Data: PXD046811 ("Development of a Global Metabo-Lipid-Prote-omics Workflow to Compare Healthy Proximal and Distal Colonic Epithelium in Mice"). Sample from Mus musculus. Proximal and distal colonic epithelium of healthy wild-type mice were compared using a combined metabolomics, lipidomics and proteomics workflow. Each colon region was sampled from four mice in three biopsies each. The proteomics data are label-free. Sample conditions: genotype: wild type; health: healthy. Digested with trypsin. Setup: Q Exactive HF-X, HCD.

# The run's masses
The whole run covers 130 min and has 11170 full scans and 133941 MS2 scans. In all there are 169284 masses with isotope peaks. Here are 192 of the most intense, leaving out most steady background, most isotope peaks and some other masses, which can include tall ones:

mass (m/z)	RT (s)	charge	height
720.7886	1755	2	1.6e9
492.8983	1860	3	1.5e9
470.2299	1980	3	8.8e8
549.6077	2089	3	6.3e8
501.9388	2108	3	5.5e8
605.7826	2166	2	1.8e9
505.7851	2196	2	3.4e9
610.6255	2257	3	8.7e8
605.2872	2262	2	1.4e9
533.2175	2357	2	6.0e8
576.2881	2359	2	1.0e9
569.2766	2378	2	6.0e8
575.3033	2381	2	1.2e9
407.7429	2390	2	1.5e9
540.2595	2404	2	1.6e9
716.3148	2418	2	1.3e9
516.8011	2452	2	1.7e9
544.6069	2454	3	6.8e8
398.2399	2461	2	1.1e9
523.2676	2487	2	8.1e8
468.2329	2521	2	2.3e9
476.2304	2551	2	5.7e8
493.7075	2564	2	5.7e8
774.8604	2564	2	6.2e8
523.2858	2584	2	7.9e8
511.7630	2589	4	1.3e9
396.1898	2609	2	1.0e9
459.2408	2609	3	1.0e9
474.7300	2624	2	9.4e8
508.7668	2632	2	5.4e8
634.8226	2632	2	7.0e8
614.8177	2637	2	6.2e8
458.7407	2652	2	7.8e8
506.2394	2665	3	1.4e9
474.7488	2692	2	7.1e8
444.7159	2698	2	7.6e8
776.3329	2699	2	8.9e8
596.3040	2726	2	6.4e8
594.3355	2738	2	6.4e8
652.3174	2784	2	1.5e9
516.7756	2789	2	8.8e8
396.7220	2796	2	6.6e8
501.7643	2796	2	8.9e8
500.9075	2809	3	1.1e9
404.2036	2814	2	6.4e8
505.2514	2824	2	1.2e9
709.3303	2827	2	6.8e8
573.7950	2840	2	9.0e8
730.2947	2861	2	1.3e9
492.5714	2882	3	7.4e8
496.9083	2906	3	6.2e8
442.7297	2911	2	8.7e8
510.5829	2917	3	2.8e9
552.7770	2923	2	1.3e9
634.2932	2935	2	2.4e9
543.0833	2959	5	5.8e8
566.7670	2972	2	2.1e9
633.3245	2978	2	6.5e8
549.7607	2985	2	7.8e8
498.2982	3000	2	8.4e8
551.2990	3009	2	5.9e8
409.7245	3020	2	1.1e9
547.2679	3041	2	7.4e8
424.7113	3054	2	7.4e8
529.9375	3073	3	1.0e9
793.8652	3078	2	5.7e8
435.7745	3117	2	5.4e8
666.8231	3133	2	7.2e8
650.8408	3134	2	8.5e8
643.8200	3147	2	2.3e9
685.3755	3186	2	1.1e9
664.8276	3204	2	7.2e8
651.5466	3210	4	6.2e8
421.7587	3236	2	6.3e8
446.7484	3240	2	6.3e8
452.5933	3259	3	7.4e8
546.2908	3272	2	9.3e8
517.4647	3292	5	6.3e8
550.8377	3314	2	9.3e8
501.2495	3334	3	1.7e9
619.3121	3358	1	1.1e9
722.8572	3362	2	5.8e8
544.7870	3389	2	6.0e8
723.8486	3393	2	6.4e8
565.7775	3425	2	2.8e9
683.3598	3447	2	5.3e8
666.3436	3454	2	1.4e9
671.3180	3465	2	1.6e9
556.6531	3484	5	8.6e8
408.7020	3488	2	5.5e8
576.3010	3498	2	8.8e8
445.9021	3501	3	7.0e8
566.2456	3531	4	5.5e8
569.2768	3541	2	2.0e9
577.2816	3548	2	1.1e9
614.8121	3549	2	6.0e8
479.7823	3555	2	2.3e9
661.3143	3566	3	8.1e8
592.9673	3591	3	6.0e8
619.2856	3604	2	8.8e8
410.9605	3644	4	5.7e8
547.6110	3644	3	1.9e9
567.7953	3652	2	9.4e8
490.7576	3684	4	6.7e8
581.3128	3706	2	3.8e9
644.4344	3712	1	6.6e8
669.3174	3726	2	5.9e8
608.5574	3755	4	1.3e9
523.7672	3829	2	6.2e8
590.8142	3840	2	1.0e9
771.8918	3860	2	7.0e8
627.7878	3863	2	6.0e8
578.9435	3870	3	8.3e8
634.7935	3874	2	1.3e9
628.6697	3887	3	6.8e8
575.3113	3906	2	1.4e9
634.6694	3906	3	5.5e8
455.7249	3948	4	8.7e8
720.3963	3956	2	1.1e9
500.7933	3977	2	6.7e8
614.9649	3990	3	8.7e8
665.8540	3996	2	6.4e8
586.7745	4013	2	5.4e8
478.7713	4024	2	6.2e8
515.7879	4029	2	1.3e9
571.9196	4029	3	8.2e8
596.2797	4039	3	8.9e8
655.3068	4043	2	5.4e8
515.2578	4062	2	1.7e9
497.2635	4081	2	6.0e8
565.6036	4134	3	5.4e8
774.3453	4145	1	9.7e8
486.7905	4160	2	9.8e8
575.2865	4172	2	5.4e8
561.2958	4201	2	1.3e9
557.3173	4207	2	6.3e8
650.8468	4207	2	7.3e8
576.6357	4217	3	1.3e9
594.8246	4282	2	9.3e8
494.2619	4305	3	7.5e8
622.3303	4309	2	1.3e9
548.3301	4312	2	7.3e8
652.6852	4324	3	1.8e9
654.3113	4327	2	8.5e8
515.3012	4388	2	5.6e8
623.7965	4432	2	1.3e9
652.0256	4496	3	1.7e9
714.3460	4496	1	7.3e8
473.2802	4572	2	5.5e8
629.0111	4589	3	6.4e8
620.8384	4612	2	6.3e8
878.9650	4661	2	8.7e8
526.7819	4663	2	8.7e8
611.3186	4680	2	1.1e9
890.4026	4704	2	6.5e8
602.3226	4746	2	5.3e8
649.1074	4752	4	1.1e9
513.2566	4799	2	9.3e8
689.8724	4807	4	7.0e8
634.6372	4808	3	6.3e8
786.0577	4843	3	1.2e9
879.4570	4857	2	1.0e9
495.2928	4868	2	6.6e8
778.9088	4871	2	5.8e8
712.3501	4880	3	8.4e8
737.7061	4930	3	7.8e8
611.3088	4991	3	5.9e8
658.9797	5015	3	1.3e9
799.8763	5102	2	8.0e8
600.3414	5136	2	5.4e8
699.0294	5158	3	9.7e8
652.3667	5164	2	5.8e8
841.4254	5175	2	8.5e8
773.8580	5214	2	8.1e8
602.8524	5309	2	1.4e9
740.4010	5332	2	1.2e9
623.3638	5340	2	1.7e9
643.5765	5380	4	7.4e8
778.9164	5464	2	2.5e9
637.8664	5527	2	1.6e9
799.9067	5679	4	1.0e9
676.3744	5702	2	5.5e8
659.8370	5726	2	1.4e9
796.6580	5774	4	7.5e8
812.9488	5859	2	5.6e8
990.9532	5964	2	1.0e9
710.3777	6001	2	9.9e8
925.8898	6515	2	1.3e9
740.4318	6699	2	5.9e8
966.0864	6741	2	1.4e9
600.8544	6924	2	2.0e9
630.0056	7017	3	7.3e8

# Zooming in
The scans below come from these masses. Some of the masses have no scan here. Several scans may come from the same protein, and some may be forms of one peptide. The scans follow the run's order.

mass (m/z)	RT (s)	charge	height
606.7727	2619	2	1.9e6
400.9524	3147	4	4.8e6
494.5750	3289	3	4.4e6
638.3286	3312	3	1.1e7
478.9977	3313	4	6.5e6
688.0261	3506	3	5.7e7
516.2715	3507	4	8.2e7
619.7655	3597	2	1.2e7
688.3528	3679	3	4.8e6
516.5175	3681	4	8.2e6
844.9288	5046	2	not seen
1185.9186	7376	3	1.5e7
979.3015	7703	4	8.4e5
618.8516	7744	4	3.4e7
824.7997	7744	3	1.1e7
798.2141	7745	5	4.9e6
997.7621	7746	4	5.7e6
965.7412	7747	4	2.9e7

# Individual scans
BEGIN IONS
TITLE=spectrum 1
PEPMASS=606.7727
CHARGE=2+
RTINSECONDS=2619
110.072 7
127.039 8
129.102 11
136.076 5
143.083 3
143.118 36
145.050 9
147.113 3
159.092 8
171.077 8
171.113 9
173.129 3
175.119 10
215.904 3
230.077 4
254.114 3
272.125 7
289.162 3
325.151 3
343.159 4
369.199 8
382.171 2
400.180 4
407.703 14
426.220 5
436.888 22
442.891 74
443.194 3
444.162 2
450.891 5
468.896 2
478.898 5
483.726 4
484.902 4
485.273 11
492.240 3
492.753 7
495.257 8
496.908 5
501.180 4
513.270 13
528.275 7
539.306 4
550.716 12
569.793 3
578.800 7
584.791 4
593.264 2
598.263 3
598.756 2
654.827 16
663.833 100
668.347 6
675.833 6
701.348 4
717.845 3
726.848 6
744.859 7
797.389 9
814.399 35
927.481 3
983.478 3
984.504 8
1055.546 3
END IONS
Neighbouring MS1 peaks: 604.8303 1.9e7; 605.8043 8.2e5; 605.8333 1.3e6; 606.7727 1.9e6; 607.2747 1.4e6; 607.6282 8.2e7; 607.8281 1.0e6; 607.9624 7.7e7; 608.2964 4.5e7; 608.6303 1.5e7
Proposed sequence: DNWEELHNR
Estimated confidence: strong, 90%
Protein: Puromycin-sensitive aminopeptidase (Npepps, Q11011)
Interpreted peaks: {"110.072": "Imm-H", "159.092": "Imm-W", "175.119": "y1", "230.077": "b2", "289.162": "y2", "426.220": "y3", "483.726": "y7-NH3²⁺", "492.240": "y7²⁺", "539.306": "y4", "598.263": "precursor-NH3²⁺", "668.347": "y5", "797.389": "y6", "983.478": "y7"}

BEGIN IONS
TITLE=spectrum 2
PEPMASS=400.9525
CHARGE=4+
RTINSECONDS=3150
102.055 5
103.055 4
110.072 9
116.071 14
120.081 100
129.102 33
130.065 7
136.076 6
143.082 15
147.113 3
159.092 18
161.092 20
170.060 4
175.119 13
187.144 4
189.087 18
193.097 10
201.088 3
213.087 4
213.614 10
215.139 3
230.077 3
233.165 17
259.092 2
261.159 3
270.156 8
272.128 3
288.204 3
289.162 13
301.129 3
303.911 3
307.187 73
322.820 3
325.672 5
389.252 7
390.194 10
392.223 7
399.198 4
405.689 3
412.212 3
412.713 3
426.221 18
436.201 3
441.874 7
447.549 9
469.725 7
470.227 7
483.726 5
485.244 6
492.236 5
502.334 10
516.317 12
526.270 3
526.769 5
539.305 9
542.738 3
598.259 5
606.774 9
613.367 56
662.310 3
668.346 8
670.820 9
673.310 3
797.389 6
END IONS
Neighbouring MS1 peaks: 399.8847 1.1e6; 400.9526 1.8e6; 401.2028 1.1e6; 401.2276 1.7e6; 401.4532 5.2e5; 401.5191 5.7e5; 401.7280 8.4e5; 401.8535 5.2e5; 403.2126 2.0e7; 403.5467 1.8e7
Compared with scan 1, this peptide measures about 388.25 Da heavier. Shared peaks include scan 1's y1, y2, y3, y4, y5, y6 and y7²⁺.
Proposed sequence: FIKDNWEELHNR
Estimated confidence: very strong, 99%
Protein: Puromycin-sensitive aminopeptidase (Npepps, Q11011)
Interpreted peaks: {"102.055": "Imm-E", "110.072": "Imm-H", "120.081": "Imm-F", "159.092": "Imm-W", "175.119": "y1", "213.614": "y3²⁺", "230.077": "internal-DN", "233.165": "a2", "259.092": "internal-EE", "261.159": "b2", "270.156": "y4²⁺", "289.162": "y2", "301.129": "internal-NW", "325.672": "y5-H2O²⁺", "389.252": "b3", "390.194": "y6-H2O²⁺", "399.198": "y6²⁺", "426.221": "y3", "447.549": "y10³⁺", "483.726": "y7-NH3²⁺", "485.244": "y11³⁺", "492.236": "y7²⁺", "539.305": "y4", "598.259": "y9-NH3²⁺", "606.774": "y9²⁺", "662.310": "y10-NH3²⁺", "668.346": "y5", "670.820": "y10²⁺", "797.389": "y6"}

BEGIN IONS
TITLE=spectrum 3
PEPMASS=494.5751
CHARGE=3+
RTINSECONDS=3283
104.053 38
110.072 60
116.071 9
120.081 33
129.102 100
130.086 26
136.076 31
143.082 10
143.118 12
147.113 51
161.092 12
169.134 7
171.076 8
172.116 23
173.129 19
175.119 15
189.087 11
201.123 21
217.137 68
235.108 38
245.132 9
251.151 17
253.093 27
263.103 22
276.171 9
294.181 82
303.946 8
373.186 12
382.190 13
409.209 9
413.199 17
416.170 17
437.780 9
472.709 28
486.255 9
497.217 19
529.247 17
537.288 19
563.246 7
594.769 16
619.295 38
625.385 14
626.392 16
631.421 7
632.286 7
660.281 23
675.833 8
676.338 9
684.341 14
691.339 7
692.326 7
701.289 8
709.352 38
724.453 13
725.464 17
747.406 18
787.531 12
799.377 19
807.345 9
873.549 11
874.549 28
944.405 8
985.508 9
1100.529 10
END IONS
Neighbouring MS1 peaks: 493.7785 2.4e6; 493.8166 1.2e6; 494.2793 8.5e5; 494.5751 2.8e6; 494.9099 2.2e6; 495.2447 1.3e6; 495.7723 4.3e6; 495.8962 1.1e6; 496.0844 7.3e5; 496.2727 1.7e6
Proposed sequence: MLHDYIGDKDFK
Estimated confidence: very strong, 99%
Protein: Puromycin-sensitive aminopeptidase (Npepps, Q11011)
Interpreted peaks: {"104.053": "Imm-M", "110.072": "Imm-H", "120.081": "Imm-F", "129.102": "y1-H2O", "130.086": "y1-NH3", "136.076": "Imm-Y", "147.113": "y1", "217.137": "a2", "235.108": "internal-DF-CO", "245.132": "b2", "251.151": "internal-LH", "253.093": "internal-HD", "263.103": "internal-DF", "276.171": "y2-H2O", "294.181": "y2", "382.190": "b3", "409.209": "y3", "413.199": "y10³⁺", "497.217": "b4", "594.769": "b10²⁺", "619.295": "y10²⁺", "632.286": "a5", "660.281": "b5", "675.833": "y11²⁺", "676.338": "y11²⁺+i", "691.339": "y6-H2O", "692.326": "y6-NH3", "709.352": "y6", "985.508": "y8", "1100.529": "y9"}

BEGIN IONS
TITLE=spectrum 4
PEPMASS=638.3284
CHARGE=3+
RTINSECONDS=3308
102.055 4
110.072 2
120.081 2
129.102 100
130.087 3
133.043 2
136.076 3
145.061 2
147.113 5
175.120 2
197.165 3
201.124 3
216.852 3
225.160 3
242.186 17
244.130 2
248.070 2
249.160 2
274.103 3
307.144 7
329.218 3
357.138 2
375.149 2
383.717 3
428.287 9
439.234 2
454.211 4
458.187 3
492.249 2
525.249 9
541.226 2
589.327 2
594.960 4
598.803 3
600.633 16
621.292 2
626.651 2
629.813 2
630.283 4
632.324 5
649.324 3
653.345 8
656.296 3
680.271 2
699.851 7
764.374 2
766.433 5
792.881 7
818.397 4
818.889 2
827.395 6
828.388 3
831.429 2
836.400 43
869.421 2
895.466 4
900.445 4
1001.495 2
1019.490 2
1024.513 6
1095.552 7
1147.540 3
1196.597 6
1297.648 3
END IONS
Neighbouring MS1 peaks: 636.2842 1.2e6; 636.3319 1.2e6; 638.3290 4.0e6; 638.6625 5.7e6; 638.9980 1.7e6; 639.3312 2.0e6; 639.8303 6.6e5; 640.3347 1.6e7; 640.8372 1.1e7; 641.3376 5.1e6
Proposed sequence: LKSGETTTAEEIKAFC[Carbamidomethyl]K
Estimated confidence: very strong, 99%
Protein: Medium-chain acyl-CoA ligase ACSF2, mitochondrial (Acsf2, Q8VCW8)
Interpreted peaks: {"102.055": "Imm-E", "120.081": "Imm-F", "129.102": "y1-H2O", "130.087": "y1-NH3", "133.043": "Imm-C(cam)", "145.061": "internal-SG", "147.113": "y1", "225.160": "b2-NH3", "242.186": "b2", "274.103": "internal-SGE", "307.144": "y2", "329.218": "b3", "375.149": "internal-SGET", "383.717": "y6²⁺", "439.234": "y7-H2O²⁺", "454.211": "y3", "525.249": "y4", "598.803": "y10²⁺", "600.633": "y16³⁺", "632.324": "precursor-H2O³⁺", "649.324": "y11²⁺", "653.345": "y5", "699.851": "y12²⁺", "764.374": "y13²⁺", "766.433": "y6", "792.881": "y14²⁺", "827.395": "y15-H2O²⁺", "836.400": "y15²⁺", "895.466": "y7", "900.445": "y16²⁺", "1024.513": "y8", "1095.552": "y9", "1147.540": "b11", "1196.597": "y10", "1297.648": "y11"}

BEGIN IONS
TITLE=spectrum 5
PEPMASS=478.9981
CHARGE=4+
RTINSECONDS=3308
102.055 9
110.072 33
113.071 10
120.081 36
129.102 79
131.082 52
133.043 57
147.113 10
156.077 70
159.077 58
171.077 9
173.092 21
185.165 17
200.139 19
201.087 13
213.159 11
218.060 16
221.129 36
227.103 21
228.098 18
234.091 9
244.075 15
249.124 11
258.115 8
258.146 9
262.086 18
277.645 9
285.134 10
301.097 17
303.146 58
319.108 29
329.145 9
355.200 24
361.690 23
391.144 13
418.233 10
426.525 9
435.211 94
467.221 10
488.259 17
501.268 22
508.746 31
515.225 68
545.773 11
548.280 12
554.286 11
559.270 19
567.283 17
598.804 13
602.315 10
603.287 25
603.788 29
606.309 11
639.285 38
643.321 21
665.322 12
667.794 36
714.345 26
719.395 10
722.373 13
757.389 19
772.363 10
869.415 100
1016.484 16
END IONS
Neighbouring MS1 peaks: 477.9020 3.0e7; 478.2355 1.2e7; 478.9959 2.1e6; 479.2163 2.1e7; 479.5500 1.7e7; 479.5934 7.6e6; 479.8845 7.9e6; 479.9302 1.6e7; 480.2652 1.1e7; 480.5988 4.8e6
Proposed sequence: LKSGETTTAEEIKAFC[Carbamidomethyl]K
Estimated confidence: strong, 90%
Protein: Medium-chain acyl-CoA ligase ACSF2, mitochondrial (Acsf2, Q8VCW8)
Interpreted peaks: {"102.055": "Imm-E", "120.081": "Imm-F", "129.102": "y1-H2O", "133.043": "Imm-C(cam)", "147.113": "y1", "258.146": "b5²⁺", "548.280": "y9²⁺", "598.804": "y10²⁺"}
Apparently also in the isolation window: TGC[Carbamidomethyl]TFPEKPDFH (3+), giving y1 156.077, b2 159.077, y2 303.146, b3 319.108, y4 515.225, y5 643.321, y6 772.363, y7 869.415, y8 1016.484

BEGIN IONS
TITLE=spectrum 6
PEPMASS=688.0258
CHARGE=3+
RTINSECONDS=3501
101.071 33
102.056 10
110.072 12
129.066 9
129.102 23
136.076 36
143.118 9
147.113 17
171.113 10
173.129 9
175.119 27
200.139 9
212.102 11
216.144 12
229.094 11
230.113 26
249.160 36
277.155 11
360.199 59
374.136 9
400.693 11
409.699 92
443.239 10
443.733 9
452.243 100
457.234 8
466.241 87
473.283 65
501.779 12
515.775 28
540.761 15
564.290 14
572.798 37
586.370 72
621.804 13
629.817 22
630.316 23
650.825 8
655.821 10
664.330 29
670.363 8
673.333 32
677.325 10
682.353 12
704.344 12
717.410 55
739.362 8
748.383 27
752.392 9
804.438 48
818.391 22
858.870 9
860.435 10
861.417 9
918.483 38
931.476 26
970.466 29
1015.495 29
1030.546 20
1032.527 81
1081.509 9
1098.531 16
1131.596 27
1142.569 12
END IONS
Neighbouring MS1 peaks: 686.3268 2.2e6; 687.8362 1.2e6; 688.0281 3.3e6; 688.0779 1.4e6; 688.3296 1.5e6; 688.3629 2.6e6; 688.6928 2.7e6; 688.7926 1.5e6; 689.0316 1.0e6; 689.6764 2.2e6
Proposed sequence: GATLSHHNIVNNSMLIGQR
Estimated confidence: very strong, 99%
Protein: Medium-chain acyl-CoA ligase ACSF2, mitochondrial (Acsf2, Q8VCW8)
Interpreted peaks: {"101.071": "a2", "110.072": "Imm-H", "129.066": "b2", "143.118": "internal-IG-CO", "171.113": "internal-IG", "175.119": "y1", "212.102": "b3-H2O", "229.094": "internal-NN", "230.113": "b3", "360.199": "y3", "400.693": "b8-H2O²⁺", "409.699": "b8²⁺", "457.234": "b9-H2O²⁺", "466.241": "b9²⁺", "473.283": "y4", "515.775": "b10²⁺", "572.798": "b11²⁺", "586.370": "y5", "629.817": "b12²⁺", "630.316": "b12²⁺+i", "664.330": "b13-H2O²⁺", "673.333": "b13²⁺", "682.353": "precursor-NH3³⁺", "704.344": "b7", "717.410": "y6", "804.438": "y7", "818.391": "b8", "860.435": "y15²⁺", "918.483": "y8", "931.476": "b9", "1015.495": "y9-NH3", "1030.546": "b10", "1032.527": "y9", "1131.596": "y10"}

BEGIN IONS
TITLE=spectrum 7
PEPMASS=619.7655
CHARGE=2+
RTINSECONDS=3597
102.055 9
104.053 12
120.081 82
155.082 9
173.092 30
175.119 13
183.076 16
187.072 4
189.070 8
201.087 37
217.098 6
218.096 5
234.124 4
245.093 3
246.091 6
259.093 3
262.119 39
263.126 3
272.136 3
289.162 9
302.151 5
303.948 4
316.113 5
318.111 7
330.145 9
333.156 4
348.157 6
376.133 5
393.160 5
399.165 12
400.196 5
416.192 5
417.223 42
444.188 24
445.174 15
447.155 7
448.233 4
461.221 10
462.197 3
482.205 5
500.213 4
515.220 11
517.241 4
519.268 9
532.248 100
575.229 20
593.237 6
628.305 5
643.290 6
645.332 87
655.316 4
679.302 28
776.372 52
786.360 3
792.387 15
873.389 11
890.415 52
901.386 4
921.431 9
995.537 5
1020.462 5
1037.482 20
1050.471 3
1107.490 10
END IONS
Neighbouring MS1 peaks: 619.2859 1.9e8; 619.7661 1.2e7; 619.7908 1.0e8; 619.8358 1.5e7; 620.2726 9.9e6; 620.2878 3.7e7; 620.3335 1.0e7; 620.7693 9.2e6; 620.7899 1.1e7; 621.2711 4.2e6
Proposed sequence: MGEEIC[Carbamidomethyl]AC[Carbamidomethyl]IR
Estimated confidence: strong, 90%
Protein: Medium-chain acyl-CoA ligase ACSF2, mitochondrial (Acsf2, Q8VCW8)
Interpreted peaks: {"102.055": "Imm-E", "104.053": "Imm-M", "175.119": "y1", "189.070": "b2", "318.111": "b3", "447.155": "b4", "448.233": "y3", "461.221": "y7²⁺", "519.268": "y4", "679.302": "y5", "792.387": "y6", "921.431": "y7", "1050.471": "y8", "1107.490": "y9"}
Apparently also in the isolation window: EAFNMIDQNR (2+), giving b2 201.087, y2 289.162, b3 348.157, y3 417.223, b4 462.197, y4 532.248, b5 593.237, y5 645.332, y6 776.372, y7 890.415, y8 1037.482

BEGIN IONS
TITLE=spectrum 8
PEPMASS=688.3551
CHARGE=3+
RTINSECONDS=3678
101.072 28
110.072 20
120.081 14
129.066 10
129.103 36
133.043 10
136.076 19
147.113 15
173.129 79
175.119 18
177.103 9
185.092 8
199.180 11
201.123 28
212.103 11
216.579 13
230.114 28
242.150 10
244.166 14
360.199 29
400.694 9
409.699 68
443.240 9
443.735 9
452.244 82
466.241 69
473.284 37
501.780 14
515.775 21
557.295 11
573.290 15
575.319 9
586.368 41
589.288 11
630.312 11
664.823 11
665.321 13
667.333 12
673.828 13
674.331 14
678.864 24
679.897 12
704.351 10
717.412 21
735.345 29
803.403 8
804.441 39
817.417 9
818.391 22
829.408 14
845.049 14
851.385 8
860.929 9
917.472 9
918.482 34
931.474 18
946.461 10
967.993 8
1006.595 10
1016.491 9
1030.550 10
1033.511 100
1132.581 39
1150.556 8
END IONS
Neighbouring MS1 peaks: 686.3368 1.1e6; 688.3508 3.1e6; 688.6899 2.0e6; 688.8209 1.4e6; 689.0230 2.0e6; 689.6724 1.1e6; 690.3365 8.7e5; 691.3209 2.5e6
Against scan 6, this peptide measures about 0.99 Da heavier. Shared peaks include that scan's b10²⁺, y1, y3, y4, y5, y6, y7 and y8. Moved by the same mass, divided by the ion's charge: scan 6's b11²⁺ to 573.290, b12²⁺ to 630.312, b13²⁺ to 673.828, y9 to 1033.511, y10 to 1132.581.
Proposed sequence: GATLSHHNIVN[Deamidated]NSMLIGQR
Estimated confidence: very strong, 98%
Protein: Medium-chain acyl-CoA ligase ACSF2, mitochondrial (Acsf2, Q8VCW8)
Interpreted peaks: {"101.072": "a2", "110.072": "Imm-H", "129.066": "b2", "173.129": "internal-LS-CO", "175.119": "y1", "201.123": "internal-LS", "212.103": "b3-H2O", "230.114": "b3", "360.199": "y3", "400.694": "b8-H2O²⁺", "409.699": "b8²⁺", "466.241": "b9²⁺", "473.284": "y4", "515.775": "b10²⁺", "573.290": "b11²⁺", "586.368": "y5", "630.312": "b12²⁺", "664.823": "b13-H2O²⁺", "665.321": "b13-H2O²⁺+i", "673.828": "b13²⁺", "674.331": "b13²⁺+i", "704.351": "b7", "717.412": "y6", "804.441": "y7", "817.417": "y14²⁺", "818.391": "b8", "860.929": "y15²⁺", "917.472": "y16²⁺", "918.482": "y8", "931.474": "b9", "967.993": "y17²⁺", "1016.491": "y9-NH3", "1030.550": "b10", "1033.511": "y9", "1132.581": "y10"}

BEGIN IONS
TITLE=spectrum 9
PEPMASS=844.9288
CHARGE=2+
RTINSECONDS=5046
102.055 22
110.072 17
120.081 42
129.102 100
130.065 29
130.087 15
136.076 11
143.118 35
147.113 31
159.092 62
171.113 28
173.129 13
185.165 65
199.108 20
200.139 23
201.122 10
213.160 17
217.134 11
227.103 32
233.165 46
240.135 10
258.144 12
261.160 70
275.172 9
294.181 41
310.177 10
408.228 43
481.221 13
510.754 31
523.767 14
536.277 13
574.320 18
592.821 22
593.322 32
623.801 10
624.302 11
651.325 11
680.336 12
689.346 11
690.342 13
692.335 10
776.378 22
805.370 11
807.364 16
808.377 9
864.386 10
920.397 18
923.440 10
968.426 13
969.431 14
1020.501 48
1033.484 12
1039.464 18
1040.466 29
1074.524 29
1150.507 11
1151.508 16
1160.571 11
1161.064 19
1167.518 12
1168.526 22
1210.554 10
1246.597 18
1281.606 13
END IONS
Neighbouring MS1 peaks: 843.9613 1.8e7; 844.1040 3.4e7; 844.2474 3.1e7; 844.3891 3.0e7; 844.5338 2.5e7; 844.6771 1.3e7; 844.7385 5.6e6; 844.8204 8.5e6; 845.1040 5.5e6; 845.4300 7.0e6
Proposed sequence: KDESNSIQLGDLAGNK
Estimated confidence: very weak, 30%
Protein: Microtubule-associated protein (Map4, A0A0G2JFH2), if the peptide is right
Interpreted peaks: {"102.055": "Imm-E", "129.102": "y1-H2O", "130.087": "y1-NH3", "147.113": "y1", "227.103": "b2-NH3", "261.160": "y2"}

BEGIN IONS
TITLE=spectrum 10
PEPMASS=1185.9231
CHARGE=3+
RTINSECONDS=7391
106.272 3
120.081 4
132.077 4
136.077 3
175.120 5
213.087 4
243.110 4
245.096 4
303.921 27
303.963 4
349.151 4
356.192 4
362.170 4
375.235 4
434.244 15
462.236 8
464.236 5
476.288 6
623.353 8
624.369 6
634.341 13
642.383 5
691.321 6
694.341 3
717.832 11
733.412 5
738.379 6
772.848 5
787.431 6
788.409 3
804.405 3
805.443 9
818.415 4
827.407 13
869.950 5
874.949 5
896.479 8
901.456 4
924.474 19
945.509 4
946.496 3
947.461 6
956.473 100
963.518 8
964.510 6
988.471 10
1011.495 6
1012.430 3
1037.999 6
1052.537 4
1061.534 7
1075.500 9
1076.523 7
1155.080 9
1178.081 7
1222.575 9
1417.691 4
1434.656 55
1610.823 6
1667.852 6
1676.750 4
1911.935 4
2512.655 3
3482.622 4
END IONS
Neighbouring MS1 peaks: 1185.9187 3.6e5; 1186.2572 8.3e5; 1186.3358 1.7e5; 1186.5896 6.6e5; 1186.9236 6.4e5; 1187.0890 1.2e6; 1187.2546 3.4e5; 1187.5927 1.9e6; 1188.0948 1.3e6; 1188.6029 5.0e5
Proposed sequence: EKGTLLYGTPTMFVDILNQPDFSSYDFTSIR
Estimated confidence: very strong, 99%
Protein: Medium-chain acyl-CoA ligase ACSF2, mitochondrial (Acsf2, Q8VCW8)
Interpreted peaks: {"120.081": "Imm-F", "136.077": "Imm-Y", "175.120": "y1", "356.192": "internal-LNQ", "362.170": "internal-FVD", "375.235": "y3", "476.288": "y4", "623.353": "y5", "624.369": "b6-H2O", "642.383": "b6", "717.832": "y12²⁺", "738.379": "y6", "772.848": "y13-H2O²⁺", "787.431": "b7-H2O", "788.409": "b7-NH3", "805.443": "b7", "818.415": "b15-H2O²⁺", "827.407": "b15²⁺", "874.949": "b16-H2O²⁺", "901.456": "y7", "945.509": "b9-H2O", "946.496": "b9-NH3", "963.518": "b9", "988.471": "y8", "1052.537": "b19-H2O²⁺", "1061.534": "b19²⁺", "1075.500": "y9", "1222.575": "y10", "1434.656": "y12", "1676.750": "y14"}

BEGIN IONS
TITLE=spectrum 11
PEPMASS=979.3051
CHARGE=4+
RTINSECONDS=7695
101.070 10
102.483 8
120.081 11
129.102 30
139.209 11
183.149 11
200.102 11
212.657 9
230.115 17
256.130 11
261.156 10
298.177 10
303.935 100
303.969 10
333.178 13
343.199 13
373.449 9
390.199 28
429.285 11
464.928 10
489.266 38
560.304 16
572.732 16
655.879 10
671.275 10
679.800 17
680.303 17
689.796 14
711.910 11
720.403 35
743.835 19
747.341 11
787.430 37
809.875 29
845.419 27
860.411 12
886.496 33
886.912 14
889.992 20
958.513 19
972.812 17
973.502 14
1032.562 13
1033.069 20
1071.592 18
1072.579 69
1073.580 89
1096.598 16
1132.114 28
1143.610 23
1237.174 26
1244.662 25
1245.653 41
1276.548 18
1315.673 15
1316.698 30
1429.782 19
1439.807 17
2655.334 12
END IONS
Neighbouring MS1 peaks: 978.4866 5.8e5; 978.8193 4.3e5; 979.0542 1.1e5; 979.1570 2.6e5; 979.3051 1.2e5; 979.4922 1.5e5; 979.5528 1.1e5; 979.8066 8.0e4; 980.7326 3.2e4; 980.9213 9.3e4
Proposed sequence: AQPGALKSERLPDLTTVISVDAPLPGTLLLDDIVAAGGK as its M+2 isotope
Estimated confidence: strong, 90%
Protein: Medium-chain acyl-CoA ligase ACSF2, mitochondrial (Acsf2, Q8VCW8)
Interpreted peaks: {"101.070": "Imm-Q", "129.102": "y1-H2O", "200.102": "b2", "261.156": "y3", "560.304": "b16³⁺", "720.403": "y15²⁺", "787.430": "b23³⁺", "845.419": "y9", "958.513": "y10", "1071.592": "y11", "1096.598": "b21²⁺", "1132.114": "b22²⁺", "1237.174": "b24²⁺", "1439.807": "y15"}

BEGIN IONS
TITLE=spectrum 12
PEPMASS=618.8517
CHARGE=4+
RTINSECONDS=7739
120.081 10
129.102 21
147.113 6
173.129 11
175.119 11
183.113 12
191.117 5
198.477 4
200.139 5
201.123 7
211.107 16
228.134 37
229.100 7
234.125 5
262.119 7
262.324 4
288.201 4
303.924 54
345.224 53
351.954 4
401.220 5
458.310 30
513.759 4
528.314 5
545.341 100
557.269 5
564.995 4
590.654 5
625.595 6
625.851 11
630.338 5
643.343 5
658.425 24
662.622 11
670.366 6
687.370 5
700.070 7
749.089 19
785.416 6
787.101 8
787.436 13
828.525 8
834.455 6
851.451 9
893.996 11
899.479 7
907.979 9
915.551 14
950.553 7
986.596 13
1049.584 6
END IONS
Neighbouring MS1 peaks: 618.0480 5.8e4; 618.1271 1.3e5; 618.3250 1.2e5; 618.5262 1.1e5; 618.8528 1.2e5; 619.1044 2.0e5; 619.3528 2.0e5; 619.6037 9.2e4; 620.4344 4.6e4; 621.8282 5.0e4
Proposed sequence: LNFAQLKEEVDKAASGLLSIGLR
Estimated confidence: very strong, 99%
Protein: Medium-chain acyl-CoA ligase ACSF2, mitochondrial (Acsf2, Q8VCW8)
Interpreted peaks: {"120.081": "Imm-F", "173.129": "internal-LS-CO", "175.119": "y1", "183.113": "internal-LS-H2O", "200.139": "a2", "201.123": "internal-LS", "211.107": "b2-NH3", "228.134": "b2", "234.125": "internal-NF-CO", "262.119": "internal-NF", "288.201": "y2", "345.224": "y3", "458.310": "y4", "528.314": "y5-NH3", "545.341": "y5", "557.269": "b5-NH3", "643.343": "b18³⁺", "658.425": "y6", "670.366": "b6-NH3", "687.370": "b6", "700.070": "y20³⁺", "749.089": "y21³⁺", "787.101": "y22³⁺", "787.436": "y22³⁺+i", "828.525": "y8", "851.451": "b16²⁺", "899.479": "b17-NH3²⁺", "907.979": "b17²⁺", "915.551": "y9", "986.596": "y10", "1049.584": "y20²⁺"}

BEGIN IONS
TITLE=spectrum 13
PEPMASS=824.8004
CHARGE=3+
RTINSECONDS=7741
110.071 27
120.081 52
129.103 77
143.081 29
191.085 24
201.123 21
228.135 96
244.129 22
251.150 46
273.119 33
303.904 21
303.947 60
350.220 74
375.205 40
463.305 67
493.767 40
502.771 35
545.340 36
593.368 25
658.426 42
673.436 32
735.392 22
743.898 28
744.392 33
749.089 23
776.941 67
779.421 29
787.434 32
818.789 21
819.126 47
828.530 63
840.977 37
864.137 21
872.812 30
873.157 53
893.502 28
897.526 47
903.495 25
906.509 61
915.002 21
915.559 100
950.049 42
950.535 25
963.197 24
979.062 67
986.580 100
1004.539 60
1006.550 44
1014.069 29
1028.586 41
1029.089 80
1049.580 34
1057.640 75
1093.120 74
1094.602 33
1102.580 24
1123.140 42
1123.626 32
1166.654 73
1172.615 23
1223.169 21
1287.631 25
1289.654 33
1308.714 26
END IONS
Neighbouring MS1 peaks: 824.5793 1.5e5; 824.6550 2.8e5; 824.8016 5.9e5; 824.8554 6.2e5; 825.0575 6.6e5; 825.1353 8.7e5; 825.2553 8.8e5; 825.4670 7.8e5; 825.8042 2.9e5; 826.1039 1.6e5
The same neutral mass as scan 12, in a different charge state and at about the same time. Shared peaks include that scan's b2, y5, y6, y8, y9, y10, y20²⁺ and y21³⁺.
Proposed sequence: LNFAQLKEEVDKAASGLLSIGLR
Estimated confidence: very strong, 99%
Protein: Medium-chain acyl-CoA ligase ACSF2, mitochondrial (Acsf2, Q8VCW8)
Interpreted peaks: {"120.081": "Imm-F", "228.135": "b2", "375.205": "b3", "545.340": "y5", "593.368": "y12²⁺", "658.426": "y6", "735.392": "b13-NH3²⁺", "743.898": "b13²⁺", "744.392": "b13²⁺+i", "749.089": "y21³⁺", "779.421": "b14²⁺", "818.789": "precursor-H2O³⁺", "819.126": "precursor-NH3³⁺", "828.530": "y8", "893.502": "y17²⁺", "915.559": "y9", "950.049": "y18²⁺", "986.580": "y10", "1014.069": "y19²⁺", "1049.580": "y20²⁺", "1057.640": "y11", "1123.140": "y21²⁺", "1172.615": "b10"}

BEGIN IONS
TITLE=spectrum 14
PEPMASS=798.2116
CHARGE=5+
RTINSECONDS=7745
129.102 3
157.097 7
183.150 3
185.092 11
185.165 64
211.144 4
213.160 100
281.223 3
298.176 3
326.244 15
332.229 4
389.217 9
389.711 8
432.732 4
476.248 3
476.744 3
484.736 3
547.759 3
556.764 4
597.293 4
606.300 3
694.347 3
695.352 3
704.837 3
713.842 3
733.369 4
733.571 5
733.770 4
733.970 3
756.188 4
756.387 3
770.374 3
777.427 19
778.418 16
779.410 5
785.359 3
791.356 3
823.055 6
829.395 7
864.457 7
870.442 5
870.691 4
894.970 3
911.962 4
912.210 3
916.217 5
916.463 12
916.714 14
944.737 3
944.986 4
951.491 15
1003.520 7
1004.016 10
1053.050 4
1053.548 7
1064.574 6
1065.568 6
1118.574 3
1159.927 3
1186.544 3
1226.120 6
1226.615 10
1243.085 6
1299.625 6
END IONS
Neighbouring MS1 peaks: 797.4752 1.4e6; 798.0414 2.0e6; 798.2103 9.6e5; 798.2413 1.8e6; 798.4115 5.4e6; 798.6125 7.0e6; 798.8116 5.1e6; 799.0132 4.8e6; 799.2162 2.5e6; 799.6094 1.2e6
Proposed sequence: LVLPSPLYHC[Carbamidomethyl]LGSVGGTMVSMMHGATLLLSSPSFNGKK
Estimated confidence: strong, 90%
Protein: Medium-chain acyl-CoA ligase ACSF2, mitochondrial (Acsf2, Q8VCW8)
Interpreted peaks: {"129.102": "y1-H2O", "157.097": "internal-VG", "183.150": "internal-LP-CO", "185.092": "internal-PS", "185.165": "a2", "211.144": "internal-LP", "213.160": "b2", "298.176": "internal-LPS", "326.244": "b3", "332.229": "y3", "389.217": "y7²⁺", "432.732": "y8²⁺", "476.248": "y9²⁺", "695.352": "internal-PSPLYH", "777.427": "y7", "864.457": "y8", "951.491": "y9", "1003.520": "y19²⁺", "1004.016": "y19²⁺+i", "1053.050": "y20²⁺", "1053.548": "y20²⁺+i", "1064.574": "y10", "1118.574": "y21²⁺", "1226.120": "y24²⁺", "1226.615": "y24²⁺+i"}

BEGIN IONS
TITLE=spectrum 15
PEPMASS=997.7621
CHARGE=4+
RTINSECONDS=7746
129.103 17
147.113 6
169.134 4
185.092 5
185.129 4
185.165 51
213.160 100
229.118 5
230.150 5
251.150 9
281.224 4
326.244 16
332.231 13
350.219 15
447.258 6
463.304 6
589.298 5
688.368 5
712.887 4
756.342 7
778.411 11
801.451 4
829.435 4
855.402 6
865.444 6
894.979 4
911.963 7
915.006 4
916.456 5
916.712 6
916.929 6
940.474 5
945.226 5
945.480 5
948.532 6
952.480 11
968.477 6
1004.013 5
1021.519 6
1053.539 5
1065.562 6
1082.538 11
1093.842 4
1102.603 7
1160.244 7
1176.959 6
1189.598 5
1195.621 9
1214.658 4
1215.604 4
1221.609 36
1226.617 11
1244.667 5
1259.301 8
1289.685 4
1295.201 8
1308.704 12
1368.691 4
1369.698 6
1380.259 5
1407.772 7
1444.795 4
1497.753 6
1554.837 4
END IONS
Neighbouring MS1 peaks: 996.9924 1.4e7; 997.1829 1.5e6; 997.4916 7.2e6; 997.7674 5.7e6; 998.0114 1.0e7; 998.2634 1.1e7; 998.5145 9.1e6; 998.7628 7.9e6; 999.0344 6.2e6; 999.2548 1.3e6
Compared with scan 14, this peptide measures about 1.00 Da heavier. Shared peaks include that scan's b2, b3 and y3. Shifted by that mass, divided by the ion's charge: scan 14's y7 to 778.411, y8 to 865.444, y9 to 952.480, y10 to 1065.562, y19²⁺ to 1004.013.
Proposed sequence: LVLPSPLYHC[Carbamidomethyl]LGSVGGTMVSMMHGATLLLSSPSFN[Deamidated]GKK
Estimated confidence: strong, 90%
Protein: Medium-chain acyl-CoA ligase ACSF2, mitochondrial (Acsf2, Q8VCW8)
Interpreted peaks: {"129.103": "y1-H2O", "147.113": "y1", "185.092": "internal-PS", "185.165": "a2", "213.160": "b2", "326.244": "b3", "332.231": "y3", "447.258": "y4", "778.411": "y7", "865.444": "y8", "894.979": "y17²⁺", "916.456": "y35⁴⁺", "916.712": "y35⁴⁺+i", "952.480": "y9", "1004.013": "y19²⁺", "1053.539": "y20²⁺", "1065.562": "y10", "1160.244": "y33³⁺", "1189.598": "y23-NH3²⁺", "1221.609": "y35³⁺", "1226.617": "y24²⁺", "1259.301": "y36³⁺"}

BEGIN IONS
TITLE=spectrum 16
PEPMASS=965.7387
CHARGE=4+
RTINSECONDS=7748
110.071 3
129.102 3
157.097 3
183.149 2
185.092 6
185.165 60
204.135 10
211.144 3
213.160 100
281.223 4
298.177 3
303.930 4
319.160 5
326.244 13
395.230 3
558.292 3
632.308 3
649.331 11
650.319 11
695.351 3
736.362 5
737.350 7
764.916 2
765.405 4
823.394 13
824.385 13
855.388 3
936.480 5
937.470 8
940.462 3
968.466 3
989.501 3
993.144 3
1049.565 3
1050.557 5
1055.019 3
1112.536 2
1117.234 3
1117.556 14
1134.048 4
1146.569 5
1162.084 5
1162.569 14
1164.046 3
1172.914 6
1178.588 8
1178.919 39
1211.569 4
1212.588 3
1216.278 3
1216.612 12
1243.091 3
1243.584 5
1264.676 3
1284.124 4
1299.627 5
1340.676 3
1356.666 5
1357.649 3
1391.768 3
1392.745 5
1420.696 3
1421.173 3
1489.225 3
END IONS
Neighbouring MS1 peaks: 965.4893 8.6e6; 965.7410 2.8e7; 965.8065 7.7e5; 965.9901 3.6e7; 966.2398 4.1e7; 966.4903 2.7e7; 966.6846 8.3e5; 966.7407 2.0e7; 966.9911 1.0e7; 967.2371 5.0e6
Compared with scan 15, the neutral mass is about 128.09 Da lighter. Shared peaks include scan 15's b2 and b3. Shifted by that mass: that scan's y3 to 204.135 (y2 here), y4 to 319.160 (y3 here), y7 to 650.319 (y6 here), y8 to 737.350 (y7 here), y9 to 824.385 (y8 here).
Proposed sequence: LVLPSPLYHC[Carbamidomethyl]LGSVGGTMVSMMHGATLLLSSPSFN[Deamidated]GK
Estimated confidence: very strong, 98%
Protein: Medium-chain acyl-CoA ligase ACSF2, mitochondrial (Acsf2, Q8VCW8)
Interpreted peaks: {"110.071": "Imm-H", "129.102": "y1-H2O", "157.097": "internal-VG", "183.149": "internal-LP-CO", "185.092": "internal-PS", "185.165": "a2", "204.135": "y2", "211.144": "internal-LP", "213.160": "b2", "298.177": "internal-LPS", "319.160": "y3", "326.244": "b3", "395.230": "internal-LPSP", "558.292": "internal-PSPLY", "632.308": "y6-H2O", "650.319": "y6", "695.351": "internal-PSPLYH", "737.350": "y7", "765.405": "y15²⁺", "823.394": "b23³⁺", "824.385": "y8", "937.470": "y9", "989.501": "y19²⁺", "993.144": "y29³⁺", "1050.557": "y10", "1055.019": "y20²⁺", "1117.556": "y32³⁺", "1134.048": "y22²⁺", "1146.569": "y33³⁺", "1162.569": "y23²⁺", "1178.919": "y34³⁺", "1216.612": "y35³⁺", "1264.676": "y12", "1284.124": "y26²⁺", "1340.676": "y27²⁺", "1392.745": "y14", "1420.696": "y28²⁺", "1489.225": "y29²⁺"}

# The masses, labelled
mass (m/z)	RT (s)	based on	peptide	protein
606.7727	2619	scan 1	DNWEELHNR	Npepps
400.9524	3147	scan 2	FIKDNWEELHNR	Npepps
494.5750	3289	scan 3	MLHDYIGDKDFK	Npepps
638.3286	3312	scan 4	LKSGETTTAEEIKAFC[Carbamidomethyl]K	Acsf2
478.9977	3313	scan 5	LKSGETTTAEEIKAFC[Carbamidomethyl]K	Acsf2
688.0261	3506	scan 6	GATLSHHNIVNNSMLIGQR	Acsf2
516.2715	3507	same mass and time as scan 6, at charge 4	GATLSHHNIVNNSMLIGQR	Acsf2
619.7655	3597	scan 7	MGEEIC[Carbamidomethyl]AC[Carbamidomethyl]IR	Acsf2
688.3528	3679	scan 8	GATLSHHNIVN[Deamidated]NSMLIGQR	Acsf2
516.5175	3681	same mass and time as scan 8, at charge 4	GATLSHHNIVN[Deamidated]NSMLIGQR	Acsf2
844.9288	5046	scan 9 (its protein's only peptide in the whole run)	KDESNSIQLGDLAGNK (only a guess)	Map4, if the peptide is right (rests on one peptide)
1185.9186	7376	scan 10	EKGTLLYGTPTMFVDILNQPDFSSYDFTSIR	Acsf2
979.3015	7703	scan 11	AQPGALKSERLPDLTTVISVDAPLPGTLLLDDIVAAGGK as its M+2 isotope	Acsf2
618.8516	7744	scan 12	LNFAQLKEEVDKAASGLLSIGLR	Acsf2
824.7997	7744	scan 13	LNFAQLKEEVDKAASGLLSIGLR	Acsf2
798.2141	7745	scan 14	LVLPSPLYHC[Carbamidomethyl]LGSVGGTMVSMMHGATLLLSSPSFNGKK	Acsf2
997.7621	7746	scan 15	LVLPSPLYHC[Carbamidomethyl]LGSVGGTMVSMMHGATLLLSSPSFN[Deamidated]GKK	Acsf2
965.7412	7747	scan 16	LVLPSPLYHC[Carbamidomethyl]LGSVGGTMVSMMHGATLLLSSPSFN[Deamidated]GK	Acsf2

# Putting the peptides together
- Scans 1, 2 and 3: 3 peptides of Puromycin-sensitive aminopeptidase (Npepps, Q11011). These scans cover residues 448-459 and 831-842 of its 920 residues.
- Scans 4, 5, 6, 7, 8, 10, 11, 12, 13, 14, 15 and 16: 8 peptides of Medium-chain acyl-CoA ligase ACSF2, mitochondrial (Acsf2, Q8VCW8). These scans cover residues 100-122, 200-238, 272-290, 303-340, 348-378 and 548-574 of its 615 residues.